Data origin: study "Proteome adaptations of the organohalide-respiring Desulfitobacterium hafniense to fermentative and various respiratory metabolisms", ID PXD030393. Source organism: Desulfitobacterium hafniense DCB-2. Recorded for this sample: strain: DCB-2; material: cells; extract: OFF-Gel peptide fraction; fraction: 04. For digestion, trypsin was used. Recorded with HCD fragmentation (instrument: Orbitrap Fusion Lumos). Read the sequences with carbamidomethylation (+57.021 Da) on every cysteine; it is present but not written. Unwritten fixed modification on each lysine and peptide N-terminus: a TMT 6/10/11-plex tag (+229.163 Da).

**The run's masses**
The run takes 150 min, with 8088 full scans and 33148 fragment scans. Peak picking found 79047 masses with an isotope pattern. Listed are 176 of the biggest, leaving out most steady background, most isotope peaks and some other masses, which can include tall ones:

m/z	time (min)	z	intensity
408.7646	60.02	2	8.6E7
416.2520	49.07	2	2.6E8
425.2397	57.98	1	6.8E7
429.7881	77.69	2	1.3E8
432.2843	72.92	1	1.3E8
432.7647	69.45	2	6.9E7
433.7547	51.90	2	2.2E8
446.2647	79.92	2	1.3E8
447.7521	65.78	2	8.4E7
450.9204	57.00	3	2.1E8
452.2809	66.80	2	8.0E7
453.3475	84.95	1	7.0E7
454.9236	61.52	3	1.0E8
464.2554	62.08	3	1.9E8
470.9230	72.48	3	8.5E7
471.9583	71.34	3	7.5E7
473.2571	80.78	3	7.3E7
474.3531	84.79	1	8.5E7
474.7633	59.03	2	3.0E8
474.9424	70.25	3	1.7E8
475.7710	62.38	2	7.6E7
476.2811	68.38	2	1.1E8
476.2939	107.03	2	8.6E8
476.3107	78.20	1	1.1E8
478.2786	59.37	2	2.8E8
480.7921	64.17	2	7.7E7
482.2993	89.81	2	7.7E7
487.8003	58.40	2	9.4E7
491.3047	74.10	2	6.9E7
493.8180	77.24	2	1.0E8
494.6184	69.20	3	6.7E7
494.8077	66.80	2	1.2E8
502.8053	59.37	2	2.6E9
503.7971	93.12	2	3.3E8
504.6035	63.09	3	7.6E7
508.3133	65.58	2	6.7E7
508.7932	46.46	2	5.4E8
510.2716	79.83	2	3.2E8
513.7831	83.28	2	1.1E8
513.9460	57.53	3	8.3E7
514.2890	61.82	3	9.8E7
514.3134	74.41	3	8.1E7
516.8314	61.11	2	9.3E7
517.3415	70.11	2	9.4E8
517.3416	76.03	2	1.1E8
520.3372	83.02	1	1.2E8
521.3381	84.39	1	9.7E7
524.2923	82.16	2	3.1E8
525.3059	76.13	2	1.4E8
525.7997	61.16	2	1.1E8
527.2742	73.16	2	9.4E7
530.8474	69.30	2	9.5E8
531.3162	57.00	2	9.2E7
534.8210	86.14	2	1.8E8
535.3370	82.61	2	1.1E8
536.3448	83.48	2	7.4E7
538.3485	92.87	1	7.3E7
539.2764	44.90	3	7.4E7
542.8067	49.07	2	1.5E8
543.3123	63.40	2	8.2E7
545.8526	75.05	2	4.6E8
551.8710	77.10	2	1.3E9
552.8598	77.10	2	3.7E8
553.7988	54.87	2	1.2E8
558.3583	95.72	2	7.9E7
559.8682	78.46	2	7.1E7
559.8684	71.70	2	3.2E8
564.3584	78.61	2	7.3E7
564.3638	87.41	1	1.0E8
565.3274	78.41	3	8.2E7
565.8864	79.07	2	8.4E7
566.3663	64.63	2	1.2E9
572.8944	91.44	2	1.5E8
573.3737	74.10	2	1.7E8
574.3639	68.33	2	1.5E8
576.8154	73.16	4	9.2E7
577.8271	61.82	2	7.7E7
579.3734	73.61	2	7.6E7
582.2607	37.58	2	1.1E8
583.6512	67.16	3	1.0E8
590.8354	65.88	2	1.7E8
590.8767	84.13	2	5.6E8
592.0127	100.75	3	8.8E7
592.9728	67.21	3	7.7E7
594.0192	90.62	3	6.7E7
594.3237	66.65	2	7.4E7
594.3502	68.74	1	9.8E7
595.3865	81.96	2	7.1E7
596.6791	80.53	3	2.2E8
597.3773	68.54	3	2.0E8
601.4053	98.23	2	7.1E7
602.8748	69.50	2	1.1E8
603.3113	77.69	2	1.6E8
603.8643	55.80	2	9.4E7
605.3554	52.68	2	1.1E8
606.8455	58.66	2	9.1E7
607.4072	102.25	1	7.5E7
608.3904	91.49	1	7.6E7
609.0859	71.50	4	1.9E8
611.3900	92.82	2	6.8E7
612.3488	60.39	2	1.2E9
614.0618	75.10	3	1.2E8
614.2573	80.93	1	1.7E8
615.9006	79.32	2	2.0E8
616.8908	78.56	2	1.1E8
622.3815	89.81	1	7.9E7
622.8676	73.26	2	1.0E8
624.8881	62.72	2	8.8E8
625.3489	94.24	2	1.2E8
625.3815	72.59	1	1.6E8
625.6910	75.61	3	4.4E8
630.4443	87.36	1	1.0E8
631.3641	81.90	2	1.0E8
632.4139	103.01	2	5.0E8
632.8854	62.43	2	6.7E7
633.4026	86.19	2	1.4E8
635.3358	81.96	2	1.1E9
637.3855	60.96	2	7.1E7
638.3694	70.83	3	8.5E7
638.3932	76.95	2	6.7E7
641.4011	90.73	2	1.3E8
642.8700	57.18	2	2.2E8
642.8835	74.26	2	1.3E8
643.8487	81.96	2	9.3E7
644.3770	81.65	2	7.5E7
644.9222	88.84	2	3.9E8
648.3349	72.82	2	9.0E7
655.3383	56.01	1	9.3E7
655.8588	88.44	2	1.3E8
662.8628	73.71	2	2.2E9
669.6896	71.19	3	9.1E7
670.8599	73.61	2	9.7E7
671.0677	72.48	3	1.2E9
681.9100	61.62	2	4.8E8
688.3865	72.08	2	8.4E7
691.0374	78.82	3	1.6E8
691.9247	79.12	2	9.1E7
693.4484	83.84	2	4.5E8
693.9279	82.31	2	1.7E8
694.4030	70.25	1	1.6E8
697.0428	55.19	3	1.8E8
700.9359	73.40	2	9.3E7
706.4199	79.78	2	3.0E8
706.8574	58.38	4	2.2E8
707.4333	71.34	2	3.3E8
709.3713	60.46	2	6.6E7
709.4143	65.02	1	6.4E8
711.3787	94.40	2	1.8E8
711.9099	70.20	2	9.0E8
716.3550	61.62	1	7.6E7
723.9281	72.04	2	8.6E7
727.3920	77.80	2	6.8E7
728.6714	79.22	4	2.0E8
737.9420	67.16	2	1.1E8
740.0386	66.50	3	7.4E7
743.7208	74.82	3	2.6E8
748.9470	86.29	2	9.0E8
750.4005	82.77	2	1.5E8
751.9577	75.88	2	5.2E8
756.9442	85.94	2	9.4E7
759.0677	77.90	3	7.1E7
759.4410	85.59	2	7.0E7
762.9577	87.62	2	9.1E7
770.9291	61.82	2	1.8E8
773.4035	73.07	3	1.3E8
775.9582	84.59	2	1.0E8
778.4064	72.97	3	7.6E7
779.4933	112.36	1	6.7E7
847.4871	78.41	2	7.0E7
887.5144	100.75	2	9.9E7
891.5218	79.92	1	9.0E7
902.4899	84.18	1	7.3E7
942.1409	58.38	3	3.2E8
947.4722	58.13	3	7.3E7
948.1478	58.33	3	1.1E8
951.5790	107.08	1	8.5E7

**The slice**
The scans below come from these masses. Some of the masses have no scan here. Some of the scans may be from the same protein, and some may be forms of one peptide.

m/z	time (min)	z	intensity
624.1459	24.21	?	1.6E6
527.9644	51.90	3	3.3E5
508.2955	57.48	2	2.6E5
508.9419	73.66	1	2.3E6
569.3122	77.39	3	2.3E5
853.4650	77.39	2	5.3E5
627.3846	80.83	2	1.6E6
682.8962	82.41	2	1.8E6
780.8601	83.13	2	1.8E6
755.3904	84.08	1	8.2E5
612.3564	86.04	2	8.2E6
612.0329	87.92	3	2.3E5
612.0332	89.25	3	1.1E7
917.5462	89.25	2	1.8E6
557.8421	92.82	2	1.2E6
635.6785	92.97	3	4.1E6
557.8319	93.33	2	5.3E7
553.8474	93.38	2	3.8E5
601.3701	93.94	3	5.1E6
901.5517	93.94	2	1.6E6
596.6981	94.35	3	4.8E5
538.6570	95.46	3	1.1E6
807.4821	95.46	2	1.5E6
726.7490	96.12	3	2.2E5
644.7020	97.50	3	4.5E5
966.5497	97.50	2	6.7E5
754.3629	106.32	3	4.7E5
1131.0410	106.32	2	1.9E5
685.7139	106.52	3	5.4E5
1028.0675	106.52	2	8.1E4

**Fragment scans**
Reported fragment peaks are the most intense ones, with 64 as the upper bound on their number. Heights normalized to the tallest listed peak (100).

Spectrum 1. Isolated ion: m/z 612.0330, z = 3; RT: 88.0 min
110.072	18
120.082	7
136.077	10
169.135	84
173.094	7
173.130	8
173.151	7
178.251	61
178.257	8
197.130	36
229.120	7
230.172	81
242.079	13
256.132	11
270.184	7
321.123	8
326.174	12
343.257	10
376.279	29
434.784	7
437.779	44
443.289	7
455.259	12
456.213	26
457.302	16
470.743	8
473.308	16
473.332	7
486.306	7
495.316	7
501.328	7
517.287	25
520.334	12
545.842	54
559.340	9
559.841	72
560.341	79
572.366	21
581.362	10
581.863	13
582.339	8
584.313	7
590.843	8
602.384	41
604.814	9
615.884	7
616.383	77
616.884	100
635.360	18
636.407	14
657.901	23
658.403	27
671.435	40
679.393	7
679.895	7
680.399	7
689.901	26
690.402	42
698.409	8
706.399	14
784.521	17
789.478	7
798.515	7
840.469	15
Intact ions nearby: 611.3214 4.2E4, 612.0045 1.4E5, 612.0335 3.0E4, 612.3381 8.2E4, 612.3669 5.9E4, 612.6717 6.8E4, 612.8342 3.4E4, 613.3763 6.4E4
Peptide matches: {"LGTAVITATAADGSK": "90%"}
Annotated peaks: {"230.172": "cleaved tag", "671.435": "b5", "376.279": "y1", "572.366": "b4", "635.360": "y4", "784.521": "b6", "706.399": "y5", "520.334": "y3", "343.257": "b1", "501.328": "b3", "473.332": "a3"}

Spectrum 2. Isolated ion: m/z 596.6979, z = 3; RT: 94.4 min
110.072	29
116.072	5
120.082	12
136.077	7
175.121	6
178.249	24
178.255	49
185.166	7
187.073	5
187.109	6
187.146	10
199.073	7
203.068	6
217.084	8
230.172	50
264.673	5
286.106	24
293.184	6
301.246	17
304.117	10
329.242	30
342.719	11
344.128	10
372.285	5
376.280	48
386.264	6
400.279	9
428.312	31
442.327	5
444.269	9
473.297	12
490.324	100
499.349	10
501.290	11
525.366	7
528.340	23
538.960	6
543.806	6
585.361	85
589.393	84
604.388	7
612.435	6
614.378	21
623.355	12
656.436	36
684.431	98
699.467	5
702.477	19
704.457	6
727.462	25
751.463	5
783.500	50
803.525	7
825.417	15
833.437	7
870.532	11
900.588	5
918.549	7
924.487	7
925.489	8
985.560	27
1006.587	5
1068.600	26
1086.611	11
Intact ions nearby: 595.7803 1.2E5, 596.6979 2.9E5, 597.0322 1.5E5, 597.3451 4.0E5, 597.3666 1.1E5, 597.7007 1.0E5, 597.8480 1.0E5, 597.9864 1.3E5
Peptide matches: {"GLQGVVSDTLVNK": "99%"}
Annotated peaks: {"490.324": "y2", "684.431": "b5", "585.361": "b4", "589.393": "y3", "783.500": "b6", "230.172": "cleaved tag", "376.280": "y1", "656.436": "a5", "985.560": "b8", "1068.600": "b9-18", "286.106": "internal SDT-18", "528.340": "b3", "702.477": "y4", "473.297": "y2-17", "1086.611": "b9", "870.532": "b7", "304.117": "internal SDT", "400.279": "b2", "217.084": "internal DT", "803.525": "y5", "918.549": "y6", "199.073": "internal DT-18", "203.068": "internal SD", "187.109": "internal VS", "372.285": "a2"}

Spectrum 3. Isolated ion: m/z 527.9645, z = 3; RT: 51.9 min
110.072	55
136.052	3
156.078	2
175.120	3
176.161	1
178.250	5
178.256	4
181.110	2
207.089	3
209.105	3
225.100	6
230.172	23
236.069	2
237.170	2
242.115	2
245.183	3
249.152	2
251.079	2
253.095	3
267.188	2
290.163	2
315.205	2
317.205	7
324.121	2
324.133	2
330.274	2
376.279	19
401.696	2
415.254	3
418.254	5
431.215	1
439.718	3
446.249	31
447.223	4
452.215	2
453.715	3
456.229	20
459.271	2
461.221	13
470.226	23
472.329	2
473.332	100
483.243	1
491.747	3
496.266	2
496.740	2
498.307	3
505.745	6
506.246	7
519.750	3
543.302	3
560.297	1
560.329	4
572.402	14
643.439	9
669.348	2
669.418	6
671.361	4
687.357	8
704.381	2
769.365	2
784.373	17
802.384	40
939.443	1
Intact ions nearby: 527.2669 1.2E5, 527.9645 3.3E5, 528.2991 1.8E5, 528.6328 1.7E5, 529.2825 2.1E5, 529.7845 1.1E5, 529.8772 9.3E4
Peptide matches: {"SEP[Oxidation]QDHAVPK": "55%", "other": "45%"}
Annotated peaks: {"473.332": "y2", "110.072": "H immonium", "802.384": "b5", "446.249": "b2", "230.172": "cleaved tag", "470.226": "b6^2", "376.279": "y1", "784.373": "b5-18", "572.402": "y3", "461.221": "b6-18^2", "643.439": "y4", "687.357": "b4", "506.246": "b7^2 M+1", "317.205": "b1", "225.100": "internal DH-28", "505.745": "b7^2", "418.254": "a2", "209.105": "internal HA", "253.095": "internal DH", "496.740": "b7-18^2", "324.133": "internal DHA", "237.170": "y2^2", "242.115": "internal P[Oxidation]Q", "669.348": "b4-18", "181.110": "internal HA-28", "939.443": "b6"}

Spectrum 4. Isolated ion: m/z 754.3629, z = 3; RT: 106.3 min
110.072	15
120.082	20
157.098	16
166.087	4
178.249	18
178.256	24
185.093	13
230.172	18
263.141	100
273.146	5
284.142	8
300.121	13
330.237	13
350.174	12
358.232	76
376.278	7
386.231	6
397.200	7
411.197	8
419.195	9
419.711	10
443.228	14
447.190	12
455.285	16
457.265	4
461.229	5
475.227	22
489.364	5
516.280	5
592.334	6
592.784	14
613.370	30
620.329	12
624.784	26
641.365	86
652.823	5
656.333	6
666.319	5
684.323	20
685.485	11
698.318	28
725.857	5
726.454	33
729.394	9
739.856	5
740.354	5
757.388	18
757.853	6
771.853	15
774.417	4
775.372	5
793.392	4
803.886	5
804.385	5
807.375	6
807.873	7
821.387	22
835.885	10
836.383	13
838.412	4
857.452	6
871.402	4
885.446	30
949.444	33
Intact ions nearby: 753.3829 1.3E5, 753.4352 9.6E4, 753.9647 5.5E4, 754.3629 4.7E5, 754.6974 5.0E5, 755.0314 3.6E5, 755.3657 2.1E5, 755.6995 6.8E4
Peptide matches: {"GM[Oxidation]SYHQPSDFFAGAAVSPF": "99%"}
Annotated peaks: {"263.141": "y2", "949.444": "b6", "885.446": "b6-64", "698.318": "b10^2", "624.784": "b9^2", "821.387": "b5", "475.227": "b6^2", "120.082": "F immonium", "684.323": "b4", "230.172": "cleaved tag", "757.388": "b5-64", "110.072": "H immonium", "771.853": "b11^2", "300.121": "internal PSD", "836.383": "b13^2 M+1", "350.174": "y3", "620.329": "b4-64", "447.190": "internal PSDF", "835.885": "b13^2", "411.197": "b5^2", "807.873": "b12^2 M+1", "656.333": "a4", "807.375": "b12^2", "666.319": "b4-18", "871.402": "b14^2", "457.265": "b3-64", "166.087": "y1", "793.392": "a5"}

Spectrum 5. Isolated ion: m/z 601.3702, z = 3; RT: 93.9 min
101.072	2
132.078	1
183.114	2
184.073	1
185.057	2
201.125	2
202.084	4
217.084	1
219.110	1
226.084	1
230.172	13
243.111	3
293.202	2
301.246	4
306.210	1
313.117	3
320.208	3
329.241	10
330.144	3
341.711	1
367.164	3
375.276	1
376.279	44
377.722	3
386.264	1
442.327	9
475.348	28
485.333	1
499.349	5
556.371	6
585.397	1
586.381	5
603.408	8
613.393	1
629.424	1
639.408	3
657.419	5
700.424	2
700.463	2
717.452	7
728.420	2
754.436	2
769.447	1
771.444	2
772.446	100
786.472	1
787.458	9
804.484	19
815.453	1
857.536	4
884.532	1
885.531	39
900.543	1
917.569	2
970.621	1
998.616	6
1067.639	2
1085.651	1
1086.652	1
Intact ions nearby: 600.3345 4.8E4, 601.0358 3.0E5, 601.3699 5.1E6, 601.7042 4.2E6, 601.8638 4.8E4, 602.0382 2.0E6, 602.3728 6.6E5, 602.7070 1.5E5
Peptide matches: {"VLGGTDLISNQVK": "99%"}
Annotated peaks: {"772.446": "b6", "376.279": "y1", "885.531": "b7", "475.348": "y2", "804.484": "y5", "230.172": "cleaved tag", "329.241": "b1", "442.327": "b2", "787.458": "y5-17", "603.408": "y3", "717.452": "y4", "998.616": "b8", "556.371": "b4", "499.349": "b3", "586.381": "y3-17", "657.419": "b5", "857.536": "a7", "202.084": "internal SN", "301.246": "a1", "639.408": "b5-18", "330.144": "internal SNQ", "243.111": "internal NQ", "183.114": "internal IS-18", "700.424": "y4-17", "201.125": "internal IS", "754.436": "b6-18", "1067.639": "b9-18", "917.569": "y6", "101.072": "Q immonium", "900.543": "y6-17", "1086.652": "b9 M+1", "629.424": "a5", "970.621": "a8", "1085.651": "b9", "786.472": "y5-18", "184.073": "internal SN-18", "217.084": "internal TD", "585.397": "y3-18"}

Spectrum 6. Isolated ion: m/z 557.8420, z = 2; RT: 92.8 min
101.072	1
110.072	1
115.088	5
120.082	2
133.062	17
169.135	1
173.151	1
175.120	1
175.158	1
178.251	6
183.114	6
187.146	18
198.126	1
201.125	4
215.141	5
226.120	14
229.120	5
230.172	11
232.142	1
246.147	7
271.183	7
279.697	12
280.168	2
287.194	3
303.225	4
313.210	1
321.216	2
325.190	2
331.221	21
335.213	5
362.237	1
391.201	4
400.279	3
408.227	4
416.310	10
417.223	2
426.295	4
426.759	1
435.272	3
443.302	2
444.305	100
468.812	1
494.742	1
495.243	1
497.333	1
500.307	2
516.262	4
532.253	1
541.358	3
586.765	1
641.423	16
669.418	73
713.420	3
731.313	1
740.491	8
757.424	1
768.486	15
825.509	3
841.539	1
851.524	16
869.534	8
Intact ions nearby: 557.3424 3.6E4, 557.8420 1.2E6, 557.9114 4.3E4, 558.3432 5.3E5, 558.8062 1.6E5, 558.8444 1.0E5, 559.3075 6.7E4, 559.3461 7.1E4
Peptide matches: {"TLPQVTLN": "99%"}
Annotated peaks: {"444.305": "b2", "669.418": "b4", "331.221": "b1", "187.146": "internal TL-28", "133.062": "y1", "641.423": "a4", "851.524": "b6-18", "768.486": "b5", "226.120": "internal PQ", "230.172": "cleaved tag", "416.310": "a2", "869.534": "b6", "740.491": "a5", "246.147": "y2", "183.114": "internal VT-18", "229.120": "y2-17", "215.141": "internal TL", "426.295": "b2-18", "303.225": "a1", "201.125": "internal VT", "541.358": "b3", "325.190": "internal PQV", "101.072": "Q immonium", "198.126": "internal PQ-28", "841.539": "a6"}

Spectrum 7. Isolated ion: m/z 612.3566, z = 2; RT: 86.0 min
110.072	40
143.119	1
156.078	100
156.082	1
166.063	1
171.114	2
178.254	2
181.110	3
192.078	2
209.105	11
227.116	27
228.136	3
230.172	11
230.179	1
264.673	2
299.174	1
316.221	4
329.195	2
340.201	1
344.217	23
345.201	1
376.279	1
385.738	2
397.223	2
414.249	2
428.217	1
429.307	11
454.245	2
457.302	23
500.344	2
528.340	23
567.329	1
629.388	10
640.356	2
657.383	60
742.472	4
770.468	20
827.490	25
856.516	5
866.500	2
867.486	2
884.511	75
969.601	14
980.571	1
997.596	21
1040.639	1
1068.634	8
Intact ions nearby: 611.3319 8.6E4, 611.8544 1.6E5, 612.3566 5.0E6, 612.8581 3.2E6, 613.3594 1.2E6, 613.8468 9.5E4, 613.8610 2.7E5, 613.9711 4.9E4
Peptide matches: {"NIAELGGLAH": "99%"}
Annotated peaks: {"156.078": "y1", "884.511": "b7", "657.383": "b4", "110.072": "H immonium", "227.116": "y2", "827.490": "b6", "528.340": "b3", "457.302": "b2", "344.217": "b1", "997.596": "b8", "770.468": "b5", "969.601": "a8", "209.105": "y2-18", "429.307": "a2", "230.172": "cleaved tag", "629.388": "a4", "1068.634": "b9", "856.516": "a7", "742.472": "a5", "316.221": "a1", "228.136": "internal LGG", "454.245": "y5", "867.486": "b7-17", "500.344": "a3", "397.223": "y4", "866.500": "b7-18", "640.356": "b4-17", "171.114": "internal LG", "340.201": "y3", "1040.639": "a9", "980.571": "b8-17", "567.329": "y6", "143.119": "internal LG-28", "299.174": "internal GGLA"}

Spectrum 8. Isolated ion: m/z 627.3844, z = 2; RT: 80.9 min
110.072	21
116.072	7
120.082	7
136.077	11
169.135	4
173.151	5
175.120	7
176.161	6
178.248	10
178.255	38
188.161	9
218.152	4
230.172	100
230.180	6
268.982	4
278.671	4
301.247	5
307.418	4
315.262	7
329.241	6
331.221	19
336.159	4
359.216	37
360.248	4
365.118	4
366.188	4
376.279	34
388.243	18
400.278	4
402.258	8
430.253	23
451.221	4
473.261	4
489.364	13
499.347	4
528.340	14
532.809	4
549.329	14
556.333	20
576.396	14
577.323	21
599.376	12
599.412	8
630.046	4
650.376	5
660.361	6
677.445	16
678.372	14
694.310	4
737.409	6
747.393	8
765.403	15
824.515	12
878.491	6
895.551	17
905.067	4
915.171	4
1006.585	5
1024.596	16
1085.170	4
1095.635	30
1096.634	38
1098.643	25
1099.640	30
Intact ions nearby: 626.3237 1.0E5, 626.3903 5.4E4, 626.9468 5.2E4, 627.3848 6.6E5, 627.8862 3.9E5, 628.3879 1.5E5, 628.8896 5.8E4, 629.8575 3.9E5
Peptide matches: {"EAFTSLK": "99%"}
Annotated peaks: {"230.172": "cleaved tag", "359.216": "b1", "376.279": "y1", "430.253": "b2", "577.323": "b3", "331.221": "a1", "895.551": "y6", "677.445": "y4", "765.403": "b5", "576.396": "y3", "678.372": "b4", "549.329": "a3", "489.364": "y2", "824.515": "y5", "747.393": "b5-18", "402.258": "a2", "120.082": "F immonium", "737.409": "a5", "660.361": "b4-18", "878.491": "b6", "650.376": "a4", "336.159": "internal FTS"}

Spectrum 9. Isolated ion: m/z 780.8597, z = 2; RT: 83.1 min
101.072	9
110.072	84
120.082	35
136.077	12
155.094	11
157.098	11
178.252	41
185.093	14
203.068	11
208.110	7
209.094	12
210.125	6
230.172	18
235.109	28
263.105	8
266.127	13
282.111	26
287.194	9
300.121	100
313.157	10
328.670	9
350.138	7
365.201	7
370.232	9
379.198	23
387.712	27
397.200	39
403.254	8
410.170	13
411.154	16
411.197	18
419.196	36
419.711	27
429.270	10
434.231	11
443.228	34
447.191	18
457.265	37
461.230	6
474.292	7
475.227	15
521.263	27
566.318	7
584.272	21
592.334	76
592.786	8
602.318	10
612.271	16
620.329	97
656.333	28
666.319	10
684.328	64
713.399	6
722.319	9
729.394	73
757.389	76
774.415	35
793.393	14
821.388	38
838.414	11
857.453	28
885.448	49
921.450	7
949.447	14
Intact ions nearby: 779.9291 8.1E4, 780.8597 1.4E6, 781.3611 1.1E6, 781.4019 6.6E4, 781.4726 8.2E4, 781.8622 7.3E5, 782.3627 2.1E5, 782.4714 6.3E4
Compared with scan 4, this peptide measures about 700.36 Da lighter. Shared peaks include that scan's b4, b5, b5^2, b6 and b6^2.
Peptide matches: {"GM[Oxidation]SYHQPSDFF": "99%"}
Annotated peaks: {"300.121": "internal PSD", "620.329": "b4-64", "110.072": "H immonium", "757.389": "b5-64", "684.328": "b4", "885.448": "b6-64", "821.388": "b5", "457.265": "b3-64", "120.082": "F immonium", "656.333": "a4", "521.263": "b3", "282.111": "internal PSD-18", "230.172": "cleaved tag", "447.191": "internal PSDF", "411.197": "b5^2", "612.271": "y5", "475.227": "b6^2", "793.393": "a5", "949.447": "b6", "410.170": "y3-18", "136.077": "Y immonium", "434.231": "b2", "313.157": "y2", "666.319": "b4-18", "370.232": "b2-64", "722.319": "y6-18", "287.194": "b1", "101.072": "Q immonium", "921.450": "a6", "350.138": "internal SDF"}

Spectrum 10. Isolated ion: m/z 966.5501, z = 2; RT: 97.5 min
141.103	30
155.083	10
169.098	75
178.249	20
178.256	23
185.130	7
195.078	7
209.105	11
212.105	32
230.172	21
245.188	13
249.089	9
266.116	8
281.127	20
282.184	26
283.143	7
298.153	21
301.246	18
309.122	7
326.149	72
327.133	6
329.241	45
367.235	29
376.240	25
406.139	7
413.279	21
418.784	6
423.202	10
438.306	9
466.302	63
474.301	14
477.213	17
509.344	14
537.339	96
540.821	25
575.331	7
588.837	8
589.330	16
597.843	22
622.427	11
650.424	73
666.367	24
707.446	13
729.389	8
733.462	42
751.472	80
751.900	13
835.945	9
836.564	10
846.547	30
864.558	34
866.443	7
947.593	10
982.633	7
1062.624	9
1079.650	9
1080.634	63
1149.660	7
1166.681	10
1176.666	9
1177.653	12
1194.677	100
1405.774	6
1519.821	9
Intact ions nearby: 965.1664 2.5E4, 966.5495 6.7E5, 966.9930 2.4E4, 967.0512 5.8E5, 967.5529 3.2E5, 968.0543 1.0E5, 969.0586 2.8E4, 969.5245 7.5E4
Peptide matches: {"VHALTITDNPGGNPAIL": "99%"}
Annotated peaks: {"1194.677": "b9", "537.339": "b3", "751.472": "b5", "169.098": "internal PA", "650.424": "b4", "326.149": "internal NPGG", "466.302": "b2", "1080.634": "b8", "329.241": "b1", "733.462": "b5-18", "864.558": "b6", "212.105": "internal NP", "846.547": "b6-18", "141.103": "internal PA-28", "282.184": "internal PAI", "540.821": "b8^2", "666.367": "b11-17^2", "597.843": "b9^2", "413.279": "y4", "230.172": "cleaved tag", "301.246": "a1", "589.330": "b9-17^2", "509.344": "a3", "751.900": "b13-17^2", "245.188": "y2", "1177.653": "b9-17", "209.105": "internal HA", "622.427": "a4", "423.202": "internal PGGNP", "155.083": "internal PG", "947.593": "b7-18", "836.564": "a6", "1166.681": "a9", "1062.624": "b8-18", "1519.821": "b13", "835.945": "b15-17^2", "438.306": "a2", "1176.666": "b9-18", "588.837": "b9-18^2", "185.130": "internal AL", "283.143": "internal NPA", "1405.774": "b12", "327.133": "internal DNP"}

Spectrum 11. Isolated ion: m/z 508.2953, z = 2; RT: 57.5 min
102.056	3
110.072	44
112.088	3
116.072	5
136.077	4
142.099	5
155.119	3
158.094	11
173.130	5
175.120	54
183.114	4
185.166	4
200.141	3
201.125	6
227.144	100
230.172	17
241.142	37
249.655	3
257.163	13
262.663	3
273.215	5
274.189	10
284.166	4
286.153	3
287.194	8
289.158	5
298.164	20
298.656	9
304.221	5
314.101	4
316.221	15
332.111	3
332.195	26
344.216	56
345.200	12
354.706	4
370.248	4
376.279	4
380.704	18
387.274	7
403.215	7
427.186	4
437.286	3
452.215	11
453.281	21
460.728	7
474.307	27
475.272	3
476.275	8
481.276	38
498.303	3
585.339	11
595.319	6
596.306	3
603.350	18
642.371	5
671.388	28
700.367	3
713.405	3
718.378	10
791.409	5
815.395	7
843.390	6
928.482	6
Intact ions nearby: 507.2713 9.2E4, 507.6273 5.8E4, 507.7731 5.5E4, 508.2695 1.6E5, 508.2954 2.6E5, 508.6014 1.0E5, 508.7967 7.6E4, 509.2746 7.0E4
Peptide matches: {"DPLSAQR": "90%"}
Annotated peaks: {"175.120": "y1", "671.388": "y6", "230.172": "cleaved tag", "345.200": "b1", "158.094": "y1-17", "642.371": "b4", "112.088": "R-17 immonium", "286.153": "y2-17", "713.405": "b5"}

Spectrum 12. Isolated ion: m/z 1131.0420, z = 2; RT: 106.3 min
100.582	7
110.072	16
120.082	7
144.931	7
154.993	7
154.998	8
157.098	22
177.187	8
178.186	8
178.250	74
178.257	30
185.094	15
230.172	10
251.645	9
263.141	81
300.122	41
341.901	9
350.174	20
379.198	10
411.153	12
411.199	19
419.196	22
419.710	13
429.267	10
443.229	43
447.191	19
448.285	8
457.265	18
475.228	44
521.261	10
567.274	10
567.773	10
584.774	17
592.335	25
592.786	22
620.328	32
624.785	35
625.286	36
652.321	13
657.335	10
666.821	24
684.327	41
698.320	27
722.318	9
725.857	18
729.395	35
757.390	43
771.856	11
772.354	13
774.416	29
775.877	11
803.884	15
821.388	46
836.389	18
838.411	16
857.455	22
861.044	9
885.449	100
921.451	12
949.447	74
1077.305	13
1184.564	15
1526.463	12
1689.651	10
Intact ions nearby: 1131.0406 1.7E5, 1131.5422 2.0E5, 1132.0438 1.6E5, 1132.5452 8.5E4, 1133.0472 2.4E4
Same neutral mass as scan 4, in a different charge state and at about the same time. The peaks in common include that scan's b4, b5, b6, b9^2, b10^2, b11^2, y2 and y3.
Peptide matches: {"GM[Oxidation]SYHQPSDFFAGAAVSPF": "98%"}
Annotated peaks: {"885.449": "b6-64", "263.141": "y2", "949.447": "b6", "821.388": "b5", "757.390": "b5-64", "300.122": "internal PSD", "684.327": "b4", "625.286": "b9^2 M+1", "624.785": "b9^2", "620.328": "b4-64", "698.320": "b10^2", "350.174": "y3", "447.191": "internal PSDF", "457.265": "b3-64", "110.072": "H immonium", "1184.564": "b9-64", "772.354": "b11^2 M+1", "921.451": "a6", "771.856": "b11^2", "521.261": "b3", "230.172": "cleaved tag", "120.082": "F immonium"}

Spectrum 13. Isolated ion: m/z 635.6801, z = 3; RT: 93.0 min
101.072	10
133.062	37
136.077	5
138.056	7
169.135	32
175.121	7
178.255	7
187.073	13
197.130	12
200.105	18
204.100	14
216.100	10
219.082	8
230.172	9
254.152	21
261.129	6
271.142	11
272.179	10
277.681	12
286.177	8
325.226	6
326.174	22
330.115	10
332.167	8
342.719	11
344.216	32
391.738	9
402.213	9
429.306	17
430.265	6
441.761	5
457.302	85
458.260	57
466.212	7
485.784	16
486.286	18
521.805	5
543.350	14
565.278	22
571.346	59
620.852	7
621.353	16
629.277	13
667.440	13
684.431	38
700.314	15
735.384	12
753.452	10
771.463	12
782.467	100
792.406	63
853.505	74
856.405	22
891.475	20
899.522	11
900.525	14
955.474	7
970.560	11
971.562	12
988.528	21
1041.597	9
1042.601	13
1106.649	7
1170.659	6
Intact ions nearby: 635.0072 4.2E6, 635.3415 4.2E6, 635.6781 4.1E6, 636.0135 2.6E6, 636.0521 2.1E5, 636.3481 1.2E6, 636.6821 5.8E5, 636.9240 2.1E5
Peptide matches: {"NLPLDAPVGVAYSGM[Oxidation]R": "99%"}
Annotated peaks: {"782.467": "b5", "457.302": "b2", "853.505": "b6", "792.406": "y8-64", "344.216": "b1", "326.174": "internal PLD", "565.278": "y5-64", "856.405": "y8", "988.528": "y10-64", "254.152": "internal PVG", "891.475": "y9-64", "429.306": "a2", "700.314": "y6", "629.277": "y5", "667.440": "b4", "735.384": "y7-64", "230.172": "cleaved tag", "402.213": "y4-64", "1106.649": "b9", "955.474": "y9", "175.121": "y1", "466.212": "y4", "136.077": "Y immonium"}

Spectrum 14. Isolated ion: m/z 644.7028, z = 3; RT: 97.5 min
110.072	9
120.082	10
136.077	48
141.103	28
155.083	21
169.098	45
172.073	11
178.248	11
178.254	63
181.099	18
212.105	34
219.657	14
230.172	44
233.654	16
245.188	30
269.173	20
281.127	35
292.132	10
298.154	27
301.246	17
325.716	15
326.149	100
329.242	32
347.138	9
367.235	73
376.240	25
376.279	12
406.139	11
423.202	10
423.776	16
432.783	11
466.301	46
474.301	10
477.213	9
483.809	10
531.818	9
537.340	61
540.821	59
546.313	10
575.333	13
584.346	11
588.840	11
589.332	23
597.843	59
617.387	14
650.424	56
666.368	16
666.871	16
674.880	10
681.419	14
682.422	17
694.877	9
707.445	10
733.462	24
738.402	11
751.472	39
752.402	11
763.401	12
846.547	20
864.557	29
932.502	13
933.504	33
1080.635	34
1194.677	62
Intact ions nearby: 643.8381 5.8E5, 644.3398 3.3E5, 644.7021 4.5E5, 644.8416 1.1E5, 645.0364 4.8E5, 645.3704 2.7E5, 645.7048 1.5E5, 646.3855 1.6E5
Same neutral mass as scan 10, at another charge and at about the same time. Shared peaks include scan 10's b4, b5, b6, b8, b8^2, b9, b9^2 and y2.
Peptide matches: {"VHALTITDNPGGNPAIL": "99%"}
Annotated peaks: {"326.149": "internal NPGG", "367.235": "b5-18^2", "1194.677": "b9", "537.340": "b3", "597.843": "b9^2", "540.821": "b8^2", "650.424": "b4", "466.301": "b2", "169.098": "internal PA", "230.172": "cleaved tag", "751.472": "b5", "1080.635": "b8", "212.105": "internal NP", "329.242": "b1", "245.188": "y2", "864.557": "b6", "141.103": "internal PA-28", "376.240": "b5^2", "733.462": "b5-18", "589.332": "b9-17^2", "155.083": "internal PG", "846.547": "b6-18", "269.173": "b3^2", "301.246": "a1", "666.871": "b11-17^2 M+1", "666.368": "b11-17^2", "233.654": "b2^2", "423.776": "b6-18^2", "325.716": "b4^2", "432.783": "b6^2", "588.840": "b9-18^2", "584.346": "y6", "172.073": "internal GN", "674.880": "b11^2", "474.301": "b7-18^2", "423.202": "internal PGGNP", "110.072": "H immonium", "531.818": "b8-18^2", "694.877": "b12-17^2"}

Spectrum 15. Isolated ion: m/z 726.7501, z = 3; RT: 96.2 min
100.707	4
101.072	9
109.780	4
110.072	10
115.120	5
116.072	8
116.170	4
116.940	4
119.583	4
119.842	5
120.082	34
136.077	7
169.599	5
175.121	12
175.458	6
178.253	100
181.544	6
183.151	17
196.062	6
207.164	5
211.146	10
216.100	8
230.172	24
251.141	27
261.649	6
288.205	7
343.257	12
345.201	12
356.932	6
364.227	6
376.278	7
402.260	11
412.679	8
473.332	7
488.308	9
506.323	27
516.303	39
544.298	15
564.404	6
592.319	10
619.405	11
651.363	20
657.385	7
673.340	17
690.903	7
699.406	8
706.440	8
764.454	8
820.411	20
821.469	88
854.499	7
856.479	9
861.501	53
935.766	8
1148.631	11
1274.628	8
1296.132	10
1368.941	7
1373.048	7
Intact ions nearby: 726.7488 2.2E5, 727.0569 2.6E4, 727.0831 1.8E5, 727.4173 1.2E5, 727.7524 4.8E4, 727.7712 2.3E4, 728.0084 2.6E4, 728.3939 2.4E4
Peptide matches: {"LYISDPIASQPIPEHLR": "99%"}
Annotated peaks: {"821.469": "b5", "861.501": "y7", "506.323": "b2", "230.172": "cleaved tag", "651.363": "y5", "175.121": "y1", "343.257": "b1", "619.405": "b3", "110.072": "H immonium", "488.308": "b2-18", "101.072": "Q immonium", "706.440": "b4", "764.454": "y6", "288.205": "y2", "136.077": "Y immonium"}

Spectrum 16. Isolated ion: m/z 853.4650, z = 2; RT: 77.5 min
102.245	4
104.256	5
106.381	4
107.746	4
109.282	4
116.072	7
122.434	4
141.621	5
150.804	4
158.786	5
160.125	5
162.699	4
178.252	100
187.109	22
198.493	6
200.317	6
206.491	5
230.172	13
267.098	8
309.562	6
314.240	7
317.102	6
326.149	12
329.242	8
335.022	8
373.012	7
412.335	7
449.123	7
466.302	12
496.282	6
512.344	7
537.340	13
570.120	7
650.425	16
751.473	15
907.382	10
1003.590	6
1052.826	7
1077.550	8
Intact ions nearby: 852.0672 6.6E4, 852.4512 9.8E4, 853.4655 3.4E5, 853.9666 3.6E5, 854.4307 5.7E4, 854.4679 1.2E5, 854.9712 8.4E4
Relative to scan 10, this peptide measures about 226.17 Da lighter. The peaks in common include that scan's b1, b2, b3, b4 and b5. Moved by the same mass: that scan's y4 to 187.109 (y2 here).
Peptide matches: {"VHALTITDNPGGNPA": "90%"}
Annotated peaks: {"187.109": "y2", "650.425": "b4", "751.473": "b5", "230.172": "cleaved tag", "537.340": "b3", "466.302": "b2", "326.149": "internal NPGG", "329.242": "b1"}

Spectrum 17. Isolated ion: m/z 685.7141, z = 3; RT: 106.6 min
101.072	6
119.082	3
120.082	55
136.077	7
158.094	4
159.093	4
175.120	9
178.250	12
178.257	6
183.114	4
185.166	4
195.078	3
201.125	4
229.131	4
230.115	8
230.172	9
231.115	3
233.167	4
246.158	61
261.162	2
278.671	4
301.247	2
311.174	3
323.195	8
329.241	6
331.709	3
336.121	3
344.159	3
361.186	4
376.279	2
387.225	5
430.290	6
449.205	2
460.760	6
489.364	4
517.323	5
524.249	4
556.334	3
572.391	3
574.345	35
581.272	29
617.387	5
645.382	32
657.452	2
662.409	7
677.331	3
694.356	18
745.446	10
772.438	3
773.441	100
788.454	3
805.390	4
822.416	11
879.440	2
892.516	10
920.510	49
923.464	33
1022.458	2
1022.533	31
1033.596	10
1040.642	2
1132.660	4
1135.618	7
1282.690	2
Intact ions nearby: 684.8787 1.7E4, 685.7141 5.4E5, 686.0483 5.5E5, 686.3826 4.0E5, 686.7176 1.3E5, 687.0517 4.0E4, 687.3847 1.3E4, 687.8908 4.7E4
Peptide matches: {"VTSGAQFIVTQLGYDAR": "99%"}
Annotated peaks: {"773.441": "b6", "246.158": "y2", "120.082": "F immonium", "920.510": "b7", "574.345": "b4", "923.464": "y8", "645.382": "b5", "1022.533": "y9", "581.272": "y5", "694.356": "y6", "822.416": "y7", "1033.596": "b8", "892.516": "a7", "745.446": "a6", "175.120": "y1", "230.172": "cleaved tag", "230.115": "internal TQ", "1135.618": "y10", "136.077": "Y immonium", "430.290": "b2", "101.072": "Q immonium", "329.241": "b1", "517.323": "b3", "617.387": "a5", "233.167": "internal FI-28", "805.390": "y7-17", "158.094": "y1-17", "229.131": "y2-17", "361.186": "y3", "524.249": "y4", "183.114": "internal VT-18", "201.125": "internal VT", "1132.660": "b9", "336.121": "internal GYD", "677.331": "y6-17", "344.159": "y3-17", "556.334": "b4-18", "261.162": "internal FI", "301.247": "a1", "1282.690": "y11", "449.205": "internal LGYD"}

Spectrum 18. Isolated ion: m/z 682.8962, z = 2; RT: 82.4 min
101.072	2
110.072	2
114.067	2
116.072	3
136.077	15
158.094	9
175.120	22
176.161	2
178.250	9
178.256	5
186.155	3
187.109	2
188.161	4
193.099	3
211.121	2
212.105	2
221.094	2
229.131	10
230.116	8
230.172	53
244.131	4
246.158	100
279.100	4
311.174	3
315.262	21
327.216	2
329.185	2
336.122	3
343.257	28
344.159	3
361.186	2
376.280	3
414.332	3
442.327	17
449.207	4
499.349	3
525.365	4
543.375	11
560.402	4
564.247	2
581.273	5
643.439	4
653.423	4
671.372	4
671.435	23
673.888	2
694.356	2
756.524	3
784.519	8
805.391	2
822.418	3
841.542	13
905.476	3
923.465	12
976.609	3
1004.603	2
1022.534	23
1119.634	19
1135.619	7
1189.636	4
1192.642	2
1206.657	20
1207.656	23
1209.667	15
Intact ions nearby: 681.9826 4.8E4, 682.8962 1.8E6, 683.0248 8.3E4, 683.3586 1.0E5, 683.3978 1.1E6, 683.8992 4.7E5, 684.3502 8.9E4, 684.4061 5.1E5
Relative to scan 17, this peptide measures about 690.34 Da lighter. Recurring here: that scan's y1, y2, y3, y5, y6, y7, y8 and y9. Shifted by that mass: scan 17's b8 to 343.257 (b1 here), b9 to 442.327 (b2 here).
Peptide matches: {"IVTQLGYDAR": "99%"}
Annotated peaks: {"246.158": "y2", "230.172": "cleaved tag", "343.257": "b1", "1022.534": "y9", "671.435": "b4", "175.120": "y1", "315.262": "a1", "1119.634": "b8", "442.327": "b2", "136.077": "Y immonium", "841.542": "b6", "923.465": "y8", "543.375": "b3", "229.131": "y2-17", "158.094": "y1-17", "784.519": "b5", "230.116": "internal TQ", "581.273": "y5", "653.423": "b4-18", "643.439": "a4", "525.365": "b3-18", "449.207": "internal LGYD", "279.100": "internal YD", "336.122": "internal GYD", "193.099": "internal GY-28", "414.332": "a2", "311.174": "internal VTQ-18", "344.159": "y3-17", "756.524": "a5", "976.609": "a7", "822.418": "y7", "694.356": "y6", "329.185": "internal VTQ", "361.186": "y3", "1004.603": "b7", "564.247": "y5-17", "221.094": "internal GY", "101.072": "Q immonium", "673.888": "precursor-18^2", "805.391": "y7-17", "212.105": "internal TQ-18"}

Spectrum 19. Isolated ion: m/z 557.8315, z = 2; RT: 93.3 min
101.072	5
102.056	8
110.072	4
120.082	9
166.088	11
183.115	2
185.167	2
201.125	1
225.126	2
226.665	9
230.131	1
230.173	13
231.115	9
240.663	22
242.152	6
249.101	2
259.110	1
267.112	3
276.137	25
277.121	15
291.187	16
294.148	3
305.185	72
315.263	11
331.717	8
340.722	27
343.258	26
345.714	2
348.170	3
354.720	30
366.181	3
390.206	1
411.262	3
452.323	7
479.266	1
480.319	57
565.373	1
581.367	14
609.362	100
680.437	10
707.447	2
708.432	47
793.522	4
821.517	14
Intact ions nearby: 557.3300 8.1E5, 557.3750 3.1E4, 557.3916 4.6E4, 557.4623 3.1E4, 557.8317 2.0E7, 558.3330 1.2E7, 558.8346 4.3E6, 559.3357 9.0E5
Peptide matches: {"IHEVLQF": "99%"}
Annotated peaks: {"609.362": "b3", "480.319": "b2", "708.432": "b4", "354.720": "b4^2", "343.258": "b1", "276.137": "y2-18", "277.121": "y2-17", "821.517": "b5", "581.367": "a3", "230.173": "cleaved tag", "315.263": "a1", "166.088": "y1", "680.437": "a4", "120.082": "F immonium", "102.056": "E immonium", "452.323": "a2", "242.152": "internal LQ", "101.072": "Q immonium", "110.072": "H immonium", "793.522": "a5", "267.112": "internal HE", "294.148": "y2", "348.170": "internal HEV-18", "366.181": "internal HEV", "411.262": "b5^2", "249.101": "internal HE-18", "345.714": "b4-18^2", "390.206": "y3-17", "479.266": "internal HEVL"}

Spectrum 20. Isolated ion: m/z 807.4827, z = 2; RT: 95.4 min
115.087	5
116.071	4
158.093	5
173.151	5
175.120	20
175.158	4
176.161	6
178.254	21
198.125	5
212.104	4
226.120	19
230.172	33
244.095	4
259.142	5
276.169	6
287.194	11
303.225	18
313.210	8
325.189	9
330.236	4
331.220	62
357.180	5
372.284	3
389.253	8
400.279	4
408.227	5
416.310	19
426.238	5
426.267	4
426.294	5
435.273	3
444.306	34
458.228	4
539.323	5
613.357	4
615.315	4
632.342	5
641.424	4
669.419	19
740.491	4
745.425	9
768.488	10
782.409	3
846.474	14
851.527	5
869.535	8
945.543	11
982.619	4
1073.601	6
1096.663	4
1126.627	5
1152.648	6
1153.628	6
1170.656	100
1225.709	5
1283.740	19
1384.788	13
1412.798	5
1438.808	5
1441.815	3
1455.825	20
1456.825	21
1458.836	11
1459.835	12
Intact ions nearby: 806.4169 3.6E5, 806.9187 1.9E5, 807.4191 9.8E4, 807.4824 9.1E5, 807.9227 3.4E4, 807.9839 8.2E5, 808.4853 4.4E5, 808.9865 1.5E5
Relative to scan 6, this peptide measures about 499.28 Da heavier. Shared peaks include scan 6's b1, b2, b4, b5 and b6. Moved by the same mass: scan 6's y1 to 632.342 (y5 here), y2 to 745.425 (y6 here).
Peptide matches: {"TLPQVTLNEITR": "99%"}
Annotated peaks: {"1170.656": "y10", "331.220": "b1", "444.306": "b2", "230.172": "cleaved tag", "175.120": "y1", "416.310": "a2", "1283.740": "y11", "669.419": "b4", "226.120": "internal PQ", "303.225": "a1", "846.474": "y7", "945.543": "y8", "768.488": "b5", "325.189": "internal PQV", "745.425": "y6", "389.253": "y3", "869.535": "b6", "276.169": "y2", "1153.628": "y10-17", "1073.601": "y9", "1152.648": "y10-18", "357.180": "internal LNE", "1225.709": "b9", "158.093": "y1-17", "426.294": "b2-18", "259.142": "y2-17", "198.125": "internal PQ-28", "539.323": "internal PQVTL", "851.527": "b6-18", "632.342": "y5", "426.238": "internal PQVT", "982.619": "b7", "740.491": "a5", "458.228": "internal TLNE", "1096.663": "b8", "615.315": "y5-17", "244.095": "internal NE", "641.424": "a4"}

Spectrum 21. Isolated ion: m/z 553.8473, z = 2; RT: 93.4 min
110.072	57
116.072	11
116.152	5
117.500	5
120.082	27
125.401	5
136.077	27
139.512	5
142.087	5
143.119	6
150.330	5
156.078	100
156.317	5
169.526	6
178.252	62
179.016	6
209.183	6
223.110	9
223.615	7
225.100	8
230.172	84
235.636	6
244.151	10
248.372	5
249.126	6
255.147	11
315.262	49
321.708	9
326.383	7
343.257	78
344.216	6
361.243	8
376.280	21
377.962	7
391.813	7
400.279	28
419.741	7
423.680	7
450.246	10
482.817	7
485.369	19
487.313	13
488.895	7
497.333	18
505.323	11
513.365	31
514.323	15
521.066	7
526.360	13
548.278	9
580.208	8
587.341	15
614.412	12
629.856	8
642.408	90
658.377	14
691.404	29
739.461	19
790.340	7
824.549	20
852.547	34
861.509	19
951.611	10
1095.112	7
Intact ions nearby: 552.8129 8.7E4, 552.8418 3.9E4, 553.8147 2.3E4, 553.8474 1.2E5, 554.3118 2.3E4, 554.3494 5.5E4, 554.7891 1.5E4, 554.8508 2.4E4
Peptide matches: {"LGIEPLVH": "99%"}
Annotated peaks: {"156.078": "y1", "642.408": "b4", "230.172": "cleaved tag", "343.257": "b1", "110.072": "H immonium", "315.262": "a1", "852.547": "b6", "513.365": "b3", "400.279": "b2", "824.549": "a6", "739.461": "b5", "485.369": "a3", "614.412": "a4", "255.147": "y2", "951.611": "b7"}

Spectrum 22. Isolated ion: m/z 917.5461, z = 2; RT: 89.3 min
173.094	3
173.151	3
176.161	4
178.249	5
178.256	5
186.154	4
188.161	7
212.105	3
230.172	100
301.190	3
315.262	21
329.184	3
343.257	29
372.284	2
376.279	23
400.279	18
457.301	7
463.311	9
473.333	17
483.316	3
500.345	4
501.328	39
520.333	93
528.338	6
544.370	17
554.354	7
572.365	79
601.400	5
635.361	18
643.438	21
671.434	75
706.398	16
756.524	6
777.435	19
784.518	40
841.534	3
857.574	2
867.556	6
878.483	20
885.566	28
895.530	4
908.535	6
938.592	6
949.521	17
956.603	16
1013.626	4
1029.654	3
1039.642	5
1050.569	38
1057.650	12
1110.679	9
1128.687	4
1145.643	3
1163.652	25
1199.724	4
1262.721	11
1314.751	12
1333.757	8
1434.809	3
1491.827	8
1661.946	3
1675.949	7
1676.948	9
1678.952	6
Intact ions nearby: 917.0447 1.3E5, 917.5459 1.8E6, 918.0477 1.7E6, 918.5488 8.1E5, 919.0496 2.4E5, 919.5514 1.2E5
Same neutral mass as scan 1, in a different charge state. Shared peaks include that scan's b3, b4, b5, b6, y1, y3, y4 and y5.
Peptide matches: {"LGTAVITATAADGSK": "99%"}
Annotated peaks: {"230.172": "cleaved tag", "520.333": "y3", "572.365": "b4", "671.434": "b5", "784.518": "b6", "501.328": "b3", "1050.569": "y9", "343.257": "b1", "885.566": "b7", "1163.652": "y10", "376.279": "y1", "643.438": "a5", "315.262": "a1", "878.483": "y7", "777.435": "y6", "400.279": "b2", "635.361": "y4", "544.370": "a4", "473.333": "a3", "949.521": "y8", "706.398": "y5", "956.603": "b8", "1314.751": "b12", "1057.650": "b9", "1262.721": "y11", "463.311": "y2", "1110.679": "b10-18", "1333.757": "y12", "1491.827": "y14", "554.354": "b4-18", "938.592": "b8-18", "867.556": "b7-18", "908.535": "precursor-18^2", "756.524": "a6", "1039.642": "b9-18", "1199.724": "b11", "1128.687": "b10", "1145.643": "y10-18", "1434.809": "y13", "483.316": "b3-18", "173.094": "internal TA", "1029.654": "a9", "329.184": "internal GTAV", "857.574": "a7", "372.284": "a2"}

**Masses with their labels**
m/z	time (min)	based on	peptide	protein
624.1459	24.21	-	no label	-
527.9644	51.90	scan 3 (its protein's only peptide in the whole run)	SEP[Oxidation]QDHAVPK (uncertain)	Lipopolysaccharide assembly protein A domain-containing protein (B8FVN7), if the peptide is right (rests on one peptide)
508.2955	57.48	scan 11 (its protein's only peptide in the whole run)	DPLSAQR	miaA (rests on one peptide)
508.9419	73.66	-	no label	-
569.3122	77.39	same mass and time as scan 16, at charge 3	VHALTITDNPGGNPA	Methylenetetrahydrofolate reductase (B8FY41)
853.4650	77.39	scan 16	VHALTITDNPGGNPA	Methylenetetrahydrofolate reductase (B8FY41)
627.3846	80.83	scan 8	EAFTSLK	Molybdenum ABC transporter, periplasmic molybdate-binding protein (B8FWR3)
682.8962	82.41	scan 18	IVTQLGYDAR	Methylenetetrahydrofolate reductase (B8FY41)
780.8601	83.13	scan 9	GM[Oxidation]SYHQPSDFF	Methylenetetrahydrofolate reductase (B8FY41)
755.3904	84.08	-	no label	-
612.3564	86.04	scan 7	NIAELGGLAH	Proton-translocating NADH-quinone oxidoreductase, chain M (B8FRJ8)
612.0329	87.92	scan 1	LGTAVITATAADGSK	Ig domain protein group 2 domain protein (B8FWI0)
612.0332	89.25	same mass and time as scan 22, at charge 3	LGTAVITATAADGSK	Ig domain protein group 2 domain protein (B8FWI0)
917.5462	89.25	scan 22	LGTAVITATAADGSK	Ig domain protein group 2 domain protein (B8FWI0)
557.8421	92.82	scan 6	TLPQVTLN	Ig domain protein group 2 domain protein (B8FWI0)
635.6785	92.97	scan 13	NLPLDAPVGVAYSGM[Oxidation]R	Methylenetetrahydrofolate reductase (B8FY41)
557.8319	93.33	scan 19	IHEVLQF	Methylenetetrahydrofolate reductase (B8FY41)
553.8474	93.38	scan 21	LGIEPLVH	Methylenetetrahydrofolate reductase (B8FY41)
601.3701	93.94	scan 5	VLGGTDLISNQVK	Ig domain protein group 2 domain protein (B8FWI0)
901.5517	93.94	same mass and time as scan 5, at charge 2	VLGGTDLISNQVK	Ig domain protein group 2 domain protein (B8FWI0)
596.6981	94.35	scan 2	GLQGVVSDTLVNK	Ig domain protein group 2 domain protein (B8FWI0)
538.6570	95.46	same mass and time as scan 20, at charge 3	TLPQVTLNEITR	Ig domain protein group 2 domain protein (B8FWI0)
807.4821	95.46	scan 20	TLPQVTLNEITR	Ig domain protein group 2 domain protein (B8FWI0)
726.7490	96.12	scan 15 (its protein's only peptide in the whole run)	LYISDPIASQPIPEHLR	Methyltransferase type 11 (B8FR39) (rests on one peptide)
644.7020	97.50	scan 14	VHALTITDNPGGNPAIL	Methylenetetrahydrofolate reductase (B8FY41)
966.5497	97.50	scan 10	VHALTITDNPGGNPAIL	Methylenetetrahydrofolate reductase (B8FY41)
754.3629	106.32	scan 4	GM[Oxidation]SYHQPSDFFAGAAVSPF	Methylenetetrahydrofolate reductase (B8FY41)
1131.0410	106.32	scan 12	GM[Oxidation]SYHQPSDFFAGAAVSPF	Methylenetetrahydrofolate reductase (B8FY41)
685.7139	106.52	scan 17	VTSGAQFIVTQLGYDAR	Methylenetetrahydrofolate reductase (B8FY41)
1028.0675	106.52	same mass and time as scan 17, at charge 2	VTSGAQFIVTQLGYDAR	Methylenetetrahydrofolate reductase (B8FY41)

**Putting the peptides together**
- Scans 1, 2, 5, 6, 20 and 22: 5 peptides of Ig domain protein group 2 domain protein (Dhaf_4476, B8FWI0). These scans cover residues 166-180, 335-346, 453-465 and 554-566 of its 570 residues.
- Scans 4, 9, 10, 12, 13, 14, 16, 17, 18, 19 and 21: 9 peptides of Methylenetetrahydrofolate reductase (Dhaf_0077, B8FY41). These scans cover residues 48-64, 75-82, 153-171, 189-205, 207-213 and 351-366 of its 523 residues.